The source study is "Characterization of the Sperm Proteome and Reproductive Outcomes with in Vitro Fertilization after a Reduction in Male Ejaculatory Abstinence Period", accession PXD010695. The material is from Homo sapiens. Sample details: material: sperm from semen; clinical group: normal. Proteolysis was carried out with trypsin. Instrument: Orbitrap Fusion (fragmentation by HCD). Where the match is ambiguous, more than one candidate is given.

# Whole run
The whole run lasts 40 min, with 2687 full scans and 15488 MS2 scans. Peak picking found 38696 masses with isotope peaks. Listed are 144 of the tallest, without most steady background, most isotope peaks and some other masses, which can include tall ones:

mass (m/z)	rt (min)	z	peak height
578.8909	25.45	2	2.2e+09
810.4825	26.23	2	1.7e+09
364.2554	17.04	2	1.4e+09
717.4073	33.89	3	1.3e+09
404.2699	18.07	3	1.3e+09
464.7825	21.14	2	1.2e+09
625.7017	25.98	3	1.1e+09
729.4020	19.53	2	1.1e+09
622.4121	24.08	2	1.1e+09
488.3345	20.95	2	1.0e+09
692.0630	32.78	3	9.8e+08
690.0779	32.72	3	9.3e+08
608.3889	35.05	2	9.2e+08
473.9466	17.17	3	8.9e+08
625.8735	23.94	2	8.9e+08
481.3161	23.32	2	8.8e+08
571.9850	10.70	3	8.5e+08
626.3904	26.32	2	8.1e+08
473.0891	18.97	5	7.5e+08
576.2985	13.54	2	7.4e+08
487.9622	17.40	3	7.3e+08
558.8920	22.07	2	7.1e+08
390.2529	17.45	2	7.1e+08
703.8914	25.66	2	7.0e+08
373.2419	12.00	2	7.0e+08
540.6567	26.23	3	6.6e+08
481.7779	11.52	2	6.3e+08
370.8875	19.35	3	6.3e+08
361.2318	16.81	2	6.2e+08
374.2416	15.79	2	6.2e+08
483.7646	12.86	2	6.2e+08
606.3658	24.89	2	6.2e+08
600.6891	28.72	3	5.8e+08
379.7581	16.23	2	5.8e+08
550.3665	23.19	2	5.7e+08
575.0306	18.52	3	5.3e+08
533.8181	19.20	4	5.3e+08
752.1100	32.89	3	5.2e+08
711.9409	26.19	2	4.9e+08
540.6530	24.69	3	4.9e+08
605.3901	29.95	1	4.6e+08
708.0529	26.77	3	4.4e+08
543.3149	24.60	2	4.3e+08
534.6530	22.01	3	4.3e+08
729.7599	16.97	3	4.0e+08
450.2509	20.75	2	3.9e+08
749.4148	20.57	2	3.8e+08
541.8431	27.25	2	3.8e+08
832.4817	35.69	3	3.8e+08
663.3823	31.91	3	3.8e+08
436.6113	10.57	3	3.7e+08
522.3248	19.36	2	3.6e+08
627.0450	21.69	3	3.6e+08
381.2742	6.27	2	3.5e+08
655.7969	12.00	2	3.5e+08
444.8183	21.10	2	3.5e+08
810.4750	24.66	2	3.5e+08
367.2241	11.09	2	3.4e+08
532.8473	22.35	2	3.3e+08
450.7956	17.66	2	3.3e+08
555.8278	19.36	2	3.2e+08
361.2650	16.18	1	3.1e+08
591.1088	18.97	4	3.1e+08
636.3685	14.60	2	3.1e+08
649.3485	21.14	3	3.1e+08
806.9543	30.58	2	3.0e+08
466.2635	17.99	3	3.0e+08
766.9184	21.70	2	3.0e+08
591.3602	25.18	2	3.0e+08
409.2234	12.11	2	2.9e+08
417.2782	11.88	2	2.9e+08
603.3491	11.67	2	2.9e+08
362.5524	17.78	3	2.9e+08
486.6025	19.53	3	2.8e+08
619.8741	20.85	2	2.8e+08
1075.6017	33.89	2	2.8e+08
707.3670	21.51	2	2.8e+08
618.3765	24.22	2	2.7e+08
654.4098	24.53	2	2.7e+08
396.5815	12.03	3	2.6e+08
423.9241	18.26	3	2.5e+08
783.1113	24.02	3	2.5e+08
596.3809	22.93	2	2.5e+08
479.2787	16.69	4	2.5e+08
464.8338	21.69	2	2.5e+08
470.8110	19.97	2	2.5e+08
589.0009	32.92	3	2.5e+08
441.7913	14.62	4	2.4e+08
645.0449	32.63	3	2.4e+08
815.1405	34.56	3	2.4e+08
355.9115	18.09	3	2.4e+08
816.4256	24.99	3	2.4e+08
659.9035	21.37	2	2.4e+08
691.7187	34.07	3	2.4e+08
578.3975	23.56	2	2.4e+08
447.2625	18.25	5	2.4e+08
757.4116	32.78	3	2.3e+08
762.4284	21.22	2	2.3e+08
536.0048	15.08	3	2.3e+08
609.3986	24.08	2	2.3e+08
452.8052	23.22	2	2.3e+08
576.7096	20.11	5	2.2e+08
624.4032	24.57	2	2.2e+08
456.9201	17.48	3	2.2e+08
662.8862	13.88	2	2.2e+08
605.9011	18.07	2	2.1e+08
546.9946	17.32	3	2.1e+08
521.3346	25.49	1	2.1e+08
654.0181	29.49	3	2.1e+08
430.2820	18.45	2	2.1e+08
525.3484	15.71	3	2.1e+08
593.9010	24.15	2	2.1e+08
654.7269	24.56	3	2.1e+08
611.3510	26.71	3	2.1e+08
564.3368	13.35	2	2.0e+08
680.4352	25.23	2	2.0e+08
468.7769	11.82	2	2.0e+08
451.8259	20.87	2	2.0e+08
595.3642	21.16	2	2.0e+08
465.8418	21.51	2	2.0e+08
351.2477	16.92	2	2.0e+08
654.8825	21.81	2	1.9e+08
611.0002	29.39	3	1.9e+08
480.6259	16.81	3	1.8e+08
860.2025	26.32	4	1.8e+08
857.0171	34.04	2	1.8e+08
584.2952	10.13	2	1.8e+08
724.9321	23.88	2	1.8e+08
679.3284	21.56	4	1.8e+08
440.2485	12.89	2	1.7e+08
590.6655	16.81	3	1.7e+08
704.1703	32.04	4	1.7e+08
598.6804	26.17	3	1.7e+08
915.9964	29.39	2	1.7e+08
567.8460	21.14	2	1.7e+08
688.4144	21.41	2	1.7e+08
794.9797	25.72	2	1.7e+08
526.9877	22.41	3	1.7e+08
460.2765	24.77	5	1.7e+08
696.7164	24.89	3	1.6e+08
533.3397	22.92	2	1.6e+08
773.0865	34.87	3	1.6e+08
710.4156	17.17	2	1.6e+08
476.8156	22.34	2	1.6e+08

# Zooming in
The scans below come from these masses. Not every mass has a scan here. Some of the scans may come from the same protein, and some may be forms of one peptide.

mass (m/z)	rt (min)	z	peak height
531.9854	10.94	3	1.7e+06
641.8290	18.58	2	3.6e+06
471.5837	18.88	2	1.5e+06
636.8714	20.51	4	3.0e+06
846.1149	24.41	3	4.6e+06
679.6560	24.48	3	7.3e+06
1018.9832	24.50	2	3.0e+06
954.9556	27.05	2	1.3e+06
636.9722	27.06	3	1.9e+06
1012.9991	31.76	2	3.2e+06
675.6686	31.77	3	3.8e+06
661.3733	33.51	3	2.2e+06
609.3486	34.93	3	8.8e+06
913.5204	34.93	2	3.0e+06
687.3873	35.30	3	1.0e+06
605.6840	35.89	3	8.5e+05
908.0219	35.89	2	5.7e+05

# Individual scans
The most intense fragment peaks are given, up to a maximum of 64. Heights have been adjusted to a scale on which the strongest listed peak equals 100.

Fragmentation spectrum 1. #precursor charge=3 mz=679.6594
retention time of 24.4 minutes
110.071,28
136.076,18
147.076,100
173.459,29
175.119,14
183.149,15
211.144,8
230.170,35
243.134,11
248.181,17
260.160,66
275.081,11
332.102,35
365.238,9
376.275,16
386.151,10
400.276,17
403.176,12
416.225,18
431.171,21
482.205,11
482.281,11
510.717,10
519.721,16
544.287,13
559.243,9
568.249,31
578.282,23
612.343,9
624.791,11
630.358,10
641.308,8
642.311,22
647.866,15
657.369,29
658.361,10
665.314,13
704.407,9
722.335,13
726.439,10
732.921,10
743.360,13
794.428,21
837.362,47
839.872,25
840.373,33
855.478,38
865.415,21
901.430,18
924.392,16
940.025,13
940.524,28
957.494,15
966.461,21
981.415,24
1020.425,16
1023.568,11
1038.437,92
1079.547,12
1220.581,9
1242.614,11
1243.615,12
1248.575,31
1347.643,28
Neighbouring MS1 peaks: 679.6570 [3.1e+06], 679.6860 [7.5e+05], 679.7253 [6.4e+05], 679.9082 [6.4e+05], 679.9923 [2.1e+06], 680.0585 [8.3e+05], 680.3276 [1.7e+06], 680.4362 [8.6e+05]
Fragment matches:
147.076: y1 +Q
260.160: y2 +L
578.282: b3 +(tmt)-STC(cam)
665.314: b4 +S
722.335: b5 +G
837.362: b6 +D
924.392: b7 +S
981.415: b8 +G
1038.437: b9 +G
1248.575: b11 +PL
1347.643: b12 +V
243.134: y2-17
1020.425: b9-18
1220.581: a11
332.102: internal-C(cam)NG
431.171: internal-VC(cam)NG
641.308: internal-PLVC(cam)NG
230.170: tag ion
Proposed sequence: (tmt)-STC(cam)SGDSGGPLVC(cam)NGVLQ
Probability correct: 99%

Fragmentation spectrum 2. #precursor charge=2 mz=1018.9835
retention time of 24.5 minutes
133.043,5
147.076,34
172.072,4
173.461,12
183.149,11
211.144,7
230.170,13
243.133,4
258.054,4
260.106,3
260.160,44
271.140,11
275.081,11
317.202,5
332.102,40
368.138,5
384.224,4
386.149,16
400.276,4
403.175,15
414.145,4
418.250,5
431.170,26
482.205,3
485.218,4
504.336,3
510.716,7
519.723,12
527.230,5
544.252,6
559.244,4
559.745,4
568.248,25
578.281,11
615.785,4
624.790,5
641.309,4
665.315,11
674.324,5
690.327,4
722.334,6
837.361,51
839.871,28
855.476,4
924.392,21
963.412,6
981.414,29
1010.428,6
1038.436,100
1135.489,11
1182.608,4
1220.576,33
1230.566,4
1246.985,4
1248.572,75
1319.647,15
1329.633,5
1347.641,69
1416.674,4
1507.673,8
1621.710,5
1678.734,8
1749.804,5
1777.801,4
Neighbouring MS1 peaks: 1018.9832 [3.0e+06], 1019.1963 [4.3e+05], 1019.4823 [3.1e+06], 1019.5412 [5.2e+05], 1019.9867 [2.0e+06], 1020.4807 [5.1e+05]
The same neutral mass as scan 1, in a different charge state and at about the same time. Shared peaks include scan 1's b6, b7, b8, b9, b11, b12, y1 and y2.
Fragment matches:
147.076: y1 +Q
260.160: y2 +L
690.327: y6
317.202: b1 +(tmt)-S
418.250: b2 +T
578.281: b3 +C(cam)
665.315: b4 +S
722.334: b5 +G
837.361: b6 +D
924.392: b7 +S
981.414: b8 +G
1038.436: b9 +G
1135.489: b10 +P
1248.572: b11 +L
1347.641: b12 +V
1507.673: b13 +C(cam)
1621.710: b14 +N
1678.734: b15 +G
1777.801: b16 +V
243.133: y2-17
963.412: b8-18
1230.566: b11-18
1329.633: b12-18
1220.576: a11
1319.647: a12
1749.804: a16
172.072: internal-NG
183.149: internal-PL-28
211.144: internal-PL
260.106: internal-VC(cam)
271.140: internal-NGV
275.081: internal-C(cam)N
332.102: internal-C(cam)NG
384.224: internal-NGVL
431.170: internal-VC(cam)NG
641.309: internal-PLVC(cam)NG
133.043: immonium C(cam)
230.170: tag ion
Proposed sequence: (tmt)-STC(cam)SGDSGGPLVC(cam)NGVLQ
Probability correct: 99%

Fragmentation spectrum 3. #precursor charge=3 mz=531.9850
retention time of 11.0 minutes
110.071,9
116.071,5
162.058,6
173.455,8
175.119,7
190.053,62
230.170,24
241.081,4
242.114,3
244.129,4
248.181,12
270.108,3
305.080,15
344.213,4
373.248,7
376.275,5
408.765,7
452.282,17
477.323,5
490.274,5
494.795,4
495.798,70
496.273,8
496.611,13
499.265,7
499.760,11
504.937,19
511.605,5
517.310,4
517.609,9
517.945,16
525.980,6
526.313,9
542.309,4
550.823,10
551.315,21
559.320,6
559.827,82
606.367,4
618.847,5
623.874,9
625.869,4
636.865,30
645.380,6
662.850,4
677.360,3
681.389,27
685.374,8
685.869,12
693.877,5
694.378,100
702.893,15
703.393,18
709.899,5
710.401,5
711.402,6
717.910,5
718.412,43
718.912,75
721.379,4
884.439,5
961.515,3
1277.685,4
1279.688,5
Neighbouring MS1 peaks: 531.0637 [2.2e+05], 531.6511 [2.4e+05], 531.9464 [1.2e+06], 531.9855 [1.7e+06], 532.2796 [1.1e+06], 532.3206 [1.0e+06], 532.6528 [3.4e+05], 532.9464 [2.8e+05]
Fragment matches:
376.275: y1 +K(tmt)
477.323: y2 +T
606.367: y3 +E
625.869: y7^2
344.213: b1 +(tmt)-N
494.795: b5^2
559.320: b6^2 +E
525.980: p-18^3
526.313: p-17^3
230.170: tag ion
Proposed sequence: (tmt)-NSAK(tmt)EETK(tmt)
Probability correct: 90%

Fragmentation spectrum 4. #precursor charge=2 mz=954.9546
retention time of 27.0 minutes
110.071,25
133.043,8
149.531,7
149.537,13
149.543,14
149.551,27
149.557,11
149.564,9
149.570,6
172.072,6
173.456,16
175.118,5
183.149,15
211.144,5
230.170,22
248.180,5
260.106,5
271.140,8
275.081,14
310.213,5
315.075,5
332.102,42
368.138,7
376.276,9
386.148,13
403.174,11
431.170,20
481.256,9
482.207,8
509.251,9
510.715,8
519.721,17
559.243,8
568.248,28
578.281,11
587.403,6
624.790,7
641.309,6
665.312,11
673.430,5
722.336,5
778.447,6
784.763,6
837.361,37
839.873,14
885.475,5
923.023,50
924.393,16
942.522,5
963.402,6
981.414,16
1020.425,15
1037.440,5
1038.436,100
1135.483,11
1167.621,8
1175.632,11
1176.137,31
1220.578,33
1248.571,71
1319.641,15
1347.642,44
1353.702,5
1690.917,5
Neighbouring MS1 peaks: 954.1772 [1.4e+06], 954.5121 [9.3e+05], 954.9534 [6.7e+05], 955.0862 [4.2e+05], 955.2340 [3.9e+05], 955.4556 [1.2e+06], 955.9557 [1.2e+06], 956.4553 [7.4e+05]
Compared with scan 2, this peptide measures about 128.06 Da lighter. Recurring here: that scan's b5, b6, b7, b8, b9, b10, b11 and b12.
Fragment matches:
578.281: b3 +(tmt)-STC(cam)
665.312: b4 +S
722.336: b5 +G
837.361: b6 +D
924.393: b7 +S
981.414: b8 +G
1038.436: b9 +G
1135.483: b10 +P
1248.571: b11 +L
1347.642: b12 +V
963.402: b8-18
1020.425: b9-18
1220.578: a11
1319.641: a12
271.140: internal-NGV
310.213: internal-PLV
332.102: internal-C(cam)NG
431.170: internal-VC(cam)NG
641.309: internal-PLVC(cam)NG
133.043: immonium C(cam)
230.170: tag ion
Proposed sequence: (tmt)-STC(cam)SGDSGGPLVC(cam)NGVL
Probability correct: 99%

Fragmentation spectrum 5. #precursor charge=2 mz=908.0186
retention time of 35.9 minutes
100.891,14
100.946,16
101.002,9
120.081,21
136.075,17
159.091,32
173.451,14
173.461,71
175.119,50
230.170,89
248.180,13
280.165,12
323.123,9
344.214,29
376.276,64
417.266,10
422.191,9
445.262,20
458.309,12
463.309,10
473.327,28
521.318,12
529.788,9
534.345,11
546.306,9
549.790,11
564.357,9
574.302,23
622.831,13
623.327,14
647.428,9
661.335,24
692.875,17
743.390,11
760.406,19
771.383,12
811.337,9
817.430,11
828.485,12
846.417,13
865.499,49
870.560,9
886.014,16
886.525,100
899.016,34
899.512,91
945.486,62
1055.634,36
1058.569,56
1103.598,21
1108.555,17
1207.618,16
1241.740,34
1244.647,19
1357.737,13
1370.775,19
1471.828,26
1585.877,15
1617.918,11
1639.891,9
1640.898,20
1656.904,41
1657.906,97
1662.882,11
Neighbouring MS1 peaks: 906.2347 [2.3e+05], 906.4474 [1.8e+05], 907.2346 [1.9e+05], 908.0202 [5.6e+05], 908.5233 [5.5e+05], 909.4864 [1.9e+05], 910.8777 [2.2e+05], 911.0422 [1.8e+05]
Fragment matches:
175.119: y1 +R
458.309: y4 +GLL
870.560: y7 +LWL
1055.634: y9 +GQ
1241.740: y11 +SV
1370.775: y12 +E
1471.828: y13 +T
344.214: b1 +(tmt)-N
445.262: b2 +T
574.302: b3 +E
661.335: b4 +S
760.406: b5 +V
817.430: b6 +G
945.486: b7 +Q
1058.569: b8 +L
1244.647: b9 +W
1357.737: b10 +L
417.266: a2
546.306: a3
899.016: p-18^2
899.512: p-17^2
159.091: immonium W
230.170: tag ion
Proposed sequence: (tmt)-NTESVGQLWLGLLR
Probability correct: 99%

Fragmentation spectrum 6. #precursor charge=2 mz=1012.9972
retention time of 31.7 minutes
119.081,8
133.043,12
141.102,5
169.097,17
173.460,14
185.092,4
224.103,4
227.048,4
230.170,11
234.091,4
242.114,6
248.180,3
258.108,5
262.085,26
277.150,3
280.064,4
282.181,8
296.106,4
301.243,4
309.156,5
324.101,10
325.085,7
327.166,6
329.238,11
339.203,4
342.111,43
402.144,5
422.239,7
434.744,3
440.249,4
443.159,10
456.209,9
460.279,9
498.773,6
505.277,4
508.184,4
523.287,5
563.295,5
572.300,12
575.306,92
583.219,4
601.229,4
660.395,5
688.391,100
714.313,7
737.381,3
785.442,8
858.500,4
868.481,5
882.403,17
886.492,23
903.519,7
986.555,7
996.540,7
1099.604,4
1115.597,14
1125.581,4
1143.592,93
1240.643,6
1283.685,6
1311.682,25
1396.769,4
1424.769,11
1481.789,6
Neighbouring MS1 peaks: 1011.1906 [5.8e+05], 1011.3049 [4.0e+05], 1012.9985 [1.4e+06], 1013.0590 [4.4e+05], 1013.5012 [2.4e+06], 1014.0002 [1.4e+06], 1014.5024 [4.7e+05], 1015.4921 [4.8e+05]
Fragment matches:
342.111: y2 +C(cam)Y
443.159: y3 +T
601.229: y5 +GT
714.313: y6 +L
882.403: y8 +PA
329.238: b1 +(tmt)-V
460.279: b2 +M
575.306: b3 +D
688.391: b4 +L
785.442: b5 +P
886.492: b6 +T
1143.592: b8 +QE
1240.643: b9 +P
1311.682: b10 +A
1424.769: b11 +L
1481.789: b12 +G
324.101: y2-18
583.219: y5-18
868.481: b6-18
996.540: b7-18
1125.581: b8-18
301.243: a1
660.395: a4
858.500: a6
1115.597: a8
1283.685: a10
1396.769: a11
141.102: internal-PA-28
169.097: internal-PA
234.091: internal-TC(cam)-28
258.108: internal-QE
262.085: internal-TC(cam)
282.181: internal-PAL
309.156: internal-PTQ-18
327.166: internal-PTQ
339.203: internal-PALG
440.249: internal-LPTQ
456.209: internal-PTQE
133.043: immonium C(cam)
230.170: tag ion
Proposed sequence: (tmt)-VMDLPTQEPALGTTC(cam)Y
Probability correct: 99%

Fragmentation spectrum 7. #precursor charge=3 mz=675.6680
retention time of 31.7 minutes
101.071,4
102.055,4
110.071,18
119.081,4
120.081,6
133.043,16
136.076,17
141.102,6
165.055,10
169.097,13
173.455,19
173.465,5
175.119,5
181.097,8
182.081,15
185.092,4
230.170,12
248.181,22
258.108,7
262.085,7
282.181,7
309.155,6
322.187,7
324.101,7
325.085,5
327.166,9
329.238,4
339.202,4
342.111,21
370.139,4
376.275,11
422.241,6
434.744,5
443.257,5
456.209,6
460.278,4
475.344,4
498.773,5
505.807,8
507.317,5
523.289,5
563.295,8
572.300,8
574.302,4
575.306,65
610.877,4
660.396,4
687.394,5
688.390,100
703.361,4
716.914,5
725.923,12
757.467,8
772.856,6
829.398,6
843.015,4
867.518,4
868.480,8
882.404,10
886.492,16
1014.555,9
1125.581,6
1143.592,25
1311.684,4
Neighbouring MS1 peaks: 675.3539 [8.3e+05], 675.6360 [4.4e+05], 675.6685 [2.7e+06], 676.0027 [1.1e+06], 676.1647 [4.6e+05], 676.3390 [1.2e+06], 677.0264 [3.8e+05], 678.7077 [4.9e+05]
Same neutral mass as scan 6, at another charge and at about the same time. The peaks in common include that scan's b2, b3, b4, b6, b8, b10, y2 and y8.
Fragment matches:
182.081: y1 +Y
342.111: y2 +C(cam)
882.404: y8
329.238: b1 +(tmt)-V
460.278: b2 +M
575.306: b3 +D
688.390: b4 +L
886.492: b6 +PT
1014.555: b7 +Q
1143.592: b8 +E
1311.684: b10 +PA
324.101: y2-18
868.480: b6-18
1125.581: b8-18
660.396: a4
141.102: internal-PA-28
169.097: internal-PA
258.108: internal-QE
262.085: internal-TC(cam)
282.181: internal-PAL
309.155: internal-PTQ-18
327.166: internal-PTQ
339.202: internal-PALG
456.209: internal-PTQE
101.071: immonium Q
102.055: immonium E
133.043: immonium C(cam)
136.076: immonium Y
230.170: tag ion
Proposed sequence: (tmt)-VMDLPTQEPALGTTC(cam)Y
Probability correct: 99%

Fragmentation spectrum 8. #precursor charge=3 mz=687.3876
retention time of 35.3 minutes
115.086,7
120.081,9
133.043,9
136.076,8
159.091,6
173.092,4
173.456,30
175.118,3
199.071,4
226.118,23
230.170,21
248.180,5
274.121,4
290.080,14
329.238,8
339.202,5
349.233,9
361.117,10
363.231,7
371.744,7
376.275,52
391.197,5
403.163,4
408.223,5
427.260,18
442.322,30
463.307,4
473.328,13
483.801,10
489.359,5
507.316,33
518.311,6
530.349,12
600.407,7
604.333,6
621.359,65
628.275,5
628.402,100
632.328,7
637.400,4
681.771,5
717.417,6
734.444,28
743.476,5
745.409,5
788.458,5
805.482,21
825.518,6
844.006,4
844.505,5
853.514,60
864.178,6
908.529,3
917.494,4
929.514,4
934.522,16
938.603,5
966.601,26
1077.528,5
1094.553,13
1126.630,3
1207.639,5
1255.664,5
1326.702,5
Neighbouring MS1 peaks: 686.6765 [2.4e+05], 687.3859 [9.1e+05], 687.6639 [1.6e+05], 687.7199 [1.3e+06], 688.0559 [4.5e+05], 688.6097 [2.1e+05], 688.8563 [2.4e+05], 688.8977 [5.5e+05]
Fragment matches:
376.275: y1 +K(tmt)
507.316: y2 +M
621.359: y3 +N
734.444: y4 +L
805.482: y5 +A
934.522: y6 +E
1094.553: y7 +C(cam)
1207.639: y8 +L
329.238: b1 +(tmt)-V
442.322: b2 +L
628.402: b3 +W
853.514: b5 +PQ
966.601: b6 +L
1126.630: b7 +C(cam)
1255.664: b8 +E
1326.702: b9 +A
717.417: y4-17
788.458: y5-17
917.494: y6-17
1077.528: y7-17
600.407: a3
825.518: a5
938.603: a6
226.118: internal-PQ
274.121: internal-LC(cam)
290.080: internal-C(cam)E
339.202: internal-PQL
361.117: internal-C(cam)EA
403.163: internal-LC(cam)E
628.275: internal-PQLC(cam)E
133.043: immonium C(cam)
159.091: immonium W
230.170: tag ion
Proposed sequence: (tmt)-VLWPQLC(cam)EALNMK(tmt)
Probability correct: 99%

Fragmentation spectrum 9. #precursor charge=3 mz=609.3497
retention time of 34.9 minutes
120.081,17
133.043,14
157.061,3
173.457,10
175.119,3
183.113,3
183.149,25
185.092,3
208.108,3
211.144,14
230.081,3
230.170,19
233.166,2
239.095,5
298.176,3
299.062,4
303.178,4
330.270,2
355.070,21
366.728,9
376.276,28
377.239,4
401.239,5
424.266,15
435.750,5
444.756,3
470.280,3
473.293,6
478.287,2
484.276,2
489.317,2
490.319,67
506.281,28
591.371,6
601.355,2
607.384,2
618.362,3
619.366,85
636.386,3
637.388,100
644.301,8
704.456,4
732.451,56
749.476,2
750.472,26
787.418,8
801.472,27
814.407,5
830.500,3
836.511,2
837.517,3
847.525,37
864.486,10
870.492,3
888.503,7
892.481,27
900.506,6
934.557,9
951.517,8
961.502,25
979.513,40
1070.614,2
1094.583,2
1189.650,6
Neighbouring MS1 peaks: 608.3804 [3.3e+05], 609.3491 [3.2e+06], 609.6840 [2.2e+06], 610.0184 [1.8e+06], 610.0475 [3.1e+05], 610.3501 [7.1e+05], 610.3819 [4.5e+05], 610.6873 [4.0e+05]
Fragment matches:
376.276: y1 +K(tmt)
490.319: y2 +N
637.388: y3 +F
750.472: y4 +L
847.525: y5 +P
424.266: y5^2
934.557: y6 +S
1094.583: y7 +C(cam)
377.239: b1 +(tmt)-F
506.281: b2 +E
619.366: b3 +L
732.451: b4 +L
892.481: b5 +C(cam)
979.513: b6 +S
1189.650: b8 +PL
473.293: y2-17
830.500: y5-17
601.355: b3-18
961.502: b6-18
478.287: a2
591.371: a3
704.456: a4
864.486: a5
951.517: a6
183.149: internal-PL-28
185.092: internal-SP
211.144: internal-PL
298.176: internal-SPL
120.081: immonium F
133.043: immonium C(cam)
230.170: tag ion
Proposed sequence: (tmt)-FELLC(cam)SPLFNK(tmt)
Probability correct: 99%

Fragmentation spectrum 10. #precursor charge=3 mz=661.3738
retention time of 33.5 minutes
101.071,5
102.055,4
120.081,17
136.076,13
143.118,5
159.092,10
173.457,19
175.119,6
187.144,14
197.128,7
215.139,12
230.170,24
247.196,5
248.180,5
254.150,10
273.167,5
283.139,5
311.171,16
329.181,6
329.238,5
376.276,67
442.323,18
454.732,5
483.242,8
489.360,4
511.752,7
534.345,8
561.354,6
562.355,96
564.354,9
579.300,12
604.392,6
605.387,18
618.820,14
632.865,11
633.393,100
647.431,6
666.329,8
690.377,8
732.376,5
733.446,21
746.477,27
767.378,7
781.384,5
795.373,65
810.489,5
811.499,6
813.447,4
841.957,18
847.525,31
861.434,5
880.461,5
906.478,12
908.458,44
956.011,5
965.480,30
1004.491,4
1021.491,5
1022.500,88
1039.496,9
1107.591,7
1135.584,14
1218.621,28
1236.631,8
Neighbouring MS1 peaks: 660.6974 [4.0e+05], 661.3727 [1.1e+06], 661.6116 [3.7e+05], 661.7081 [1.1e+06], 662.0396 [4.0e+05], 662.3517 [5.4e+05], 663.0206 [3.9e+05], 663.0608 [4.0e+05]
Fragment matches:
376.276: y1 +K(tmt)
562.355: y2 +W
633.393: y3 +A
746.477: y4 +I
847.525: y5 +T
579.300: b3 +(tmt)-FSD
666.329: b4 +S
795.373: b5 +E
908.458: b6 +I
965.480: b7 +G
1022.500: b8 +G
1135.584: b9 +I
1236.631: b10 +T
273.167: y2-17^2
1004.491: b8-18
1218.621: b10-18
767.378: a5
880.461: a6
1107.591: a9
187.144: internal-IT-28
197.128: internal-IT-18
215.139: internal-IT
329.181: internal-GGIT
102.055: immonium E
120.081: immonium F
159.092: immonium W
230.170: tag ion
Proposed sequence: (tmt)-FSDSEIGGITIAWK(tmt)
Probability correct: 99%

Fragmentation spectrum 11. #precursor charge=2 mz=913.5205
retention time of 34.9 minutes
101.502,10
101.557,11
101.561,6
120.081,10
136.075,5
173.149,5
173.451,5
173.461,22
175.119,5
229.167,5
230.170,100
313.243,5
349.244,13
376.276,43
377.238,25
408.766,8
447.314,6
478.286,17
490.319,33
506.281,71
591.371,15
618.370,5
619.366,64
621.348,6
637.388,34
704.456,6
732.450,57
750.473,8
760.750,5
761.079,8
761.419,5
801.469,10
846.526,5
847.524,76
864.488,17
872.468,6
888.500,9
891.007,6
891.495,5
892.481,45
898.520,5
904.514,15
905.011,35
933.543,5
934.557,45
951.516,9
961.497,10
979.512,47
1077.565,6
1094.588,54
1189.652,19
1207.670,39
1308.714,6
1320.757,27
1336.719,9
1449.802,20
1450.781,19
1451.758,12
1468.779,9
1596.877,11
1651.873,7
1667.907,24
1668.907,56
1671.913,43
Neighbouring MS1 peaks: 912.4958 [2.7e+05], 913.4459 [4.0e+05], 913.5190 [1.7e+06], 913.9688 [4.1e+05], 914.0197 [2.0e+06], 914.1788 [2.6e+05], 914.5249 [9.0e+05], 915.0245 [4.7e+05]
The same neutral mass as scan 9, at another charge and at about the same time. Shared peaks include that scan's b8, y1, y2, y3, y4, y5, y6 and y7.
Fragment matches:
376.276: y1 +K(tmt)
490.319: y2 +N
637.388: y3 +F
750.473: y4 +L
847.524: y5 +P
934.557: y6 +S
1094.588: y7 +C(cam)
1207.670: y8 +L
1320.757: y9 +L
1449.802: y10 +E
377.238: b1 +(tmt)-F
506.281: b2 +E
619.366: b3 +L
732.450: b4 +L
892.481: b5 +C(cam)
979.512: b6 +S
1189.652: b8 +PL
1336.719: b9 +F
1077.565: y7-17
961.497: b6-18
349.244: a1
478.286: a2
591.371: a3
704.456: a4
864.488: a5
951.516: a6
904.514: p-18^2
905.011: p-17^2
120.081: immonium F
230.170: tag ion
Proposed sequence: (tmt)-FELLC(cam)SPLFNK(tmt)
Probability correct: 99%

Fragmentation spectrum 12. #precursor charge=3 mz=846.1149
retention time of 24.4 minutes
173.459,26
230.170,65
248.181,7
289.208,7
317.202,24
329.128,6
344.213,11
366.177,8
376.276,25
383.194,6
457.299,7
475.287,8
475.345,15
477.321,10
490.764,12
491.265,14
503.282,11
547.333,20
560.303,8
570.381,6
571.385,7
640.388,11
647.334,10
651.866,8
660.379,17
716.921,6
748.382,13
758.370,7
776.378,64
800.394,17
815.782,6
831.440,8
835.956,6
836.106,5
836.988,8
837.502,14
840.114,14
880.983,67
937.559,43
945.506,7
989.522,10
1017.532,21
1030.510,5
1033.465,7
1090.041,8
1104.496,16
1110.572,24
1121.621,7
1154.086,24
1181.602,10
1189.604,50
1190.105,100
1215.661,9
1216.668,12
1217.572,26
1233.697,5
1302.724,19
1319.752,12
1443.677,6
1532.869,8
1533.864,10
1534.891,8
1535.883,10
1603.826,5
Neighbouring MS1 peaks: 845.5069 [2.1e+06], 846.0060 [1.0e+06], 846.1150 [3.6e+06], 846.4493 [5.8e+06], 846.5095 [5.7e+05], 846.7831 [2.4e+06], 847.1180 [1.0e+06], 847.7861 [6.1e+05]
Fragment matches:
376.276: y1 +K(tmt)
477.321: y2 +T
640.388: y3 +Y
937.559: y6 +PSL
547.333: y7^2 +R
1319.752: y9 +PE
660.379: y9^2
716.921: y10^2 +L
880.983: y13^2 +PC(cam)A
945.506: y14^2 +E
1017.532: y16^2 +GS
1110.572: y17^2 +W
317.202: b1 +(tmt)-S
503.282: b2 +W
560.303: b3 +G
647.334: b4 +S
776.378: b5 +E
1033.465: b7 +PC(cam)
1104.496: b8 +A
1217.572: b9 +L
1443.677: b11 +PE
800.394: b12^2 +R
1030.510: b16^2
1302.724: y9-17
651.866: y9-17^2
758.370: b5-18
289.208: a1
475.287: a2
748.382: a5
840.114: p-18^3
329.128: internal-PC(cam)A
230.170: tag ion
Proposed sequence: (tmt)-SWGSEPC(cam)ALPERPSLYTK(tmt)
Probability correct: 99%

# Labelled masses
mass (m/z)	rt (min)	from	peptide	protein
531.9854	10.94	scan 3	(tmt)-NSAK(tmt)EETK(tmt)	HSPA14
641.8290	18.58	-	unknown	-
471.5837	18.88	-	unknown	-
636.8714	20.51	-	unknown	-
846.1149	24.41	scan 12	(tmt)-SWGSEPC(cam)ALPERPSLYTK(tmt)	KLK3
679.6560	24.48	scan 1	(tmt)-STC(cam)SGDSGGPLVC(cam)NGVLQ	KLK3
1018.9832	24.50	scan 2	(tmt)-STC(cam)SGDSGGPLVC(cam)NGVLQ	KLK3
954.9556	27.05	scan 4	(tmt)-STC(cam)SGDSGGPLVC(cam)NGVL	KLK3
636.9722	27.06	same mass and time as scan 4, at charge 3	(tmt)-STC(cam)SGDSGGPLVC(cam)NGVL	KLK3
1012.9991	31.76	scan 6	(tmt)-VMDLPTQEPALGTTC(cam)Y	KLK3
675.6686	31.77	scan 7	(tmt)-VMDLPTQEPALGTTC(cam)Y	KLK3
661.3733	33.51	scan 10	(tmt)-FSDSEIGGITIAWK(tmt)	STAT5A (or a close relative)
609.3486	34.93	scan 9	(tmt)-FELLC(cam)SPLFNK(tmt)	HSPA14
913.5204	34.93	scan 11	(tmt)-FELLC(cam)SPLFNK(tmt)	HSPA14
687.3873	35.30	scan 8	(tmt)-VLWPQLC(cam)EALNMK(tmt)	STAT5A (or a close relative)
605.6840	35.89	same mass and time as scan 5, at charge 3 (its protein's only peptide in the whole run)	(tmt)-NTESVGQLWLGLLR	TUT7 (rests on one peptide)
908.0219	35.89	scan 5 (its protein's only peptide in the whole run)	(tmt)-NTESVGQLWLGLLR	TUT7 (rests on one peptide)

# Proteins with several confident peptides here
- Scans 1, 2, 4, 6, 7 and 12: 4 peptides of Prostate-specific antigen (KLK3, P07288). These scans cover residues 138-153, 207-224 and 228-245 of its 261 residues.
- Scans 3, 9 and 11: 2 peptides of Heat shock 70 kDa protein 14 (HSPA14, Q0VDF9). These scans cover residues 300-310 and 450-457 of its 509 residues.
- Scans 8 and 10: 2 peptides of Signal transducer and activator of transcription 5A (STAT5A, P42229). These scans cover residues 502-514 and 619-632 of its 794 residues. Each could also come from a close relative.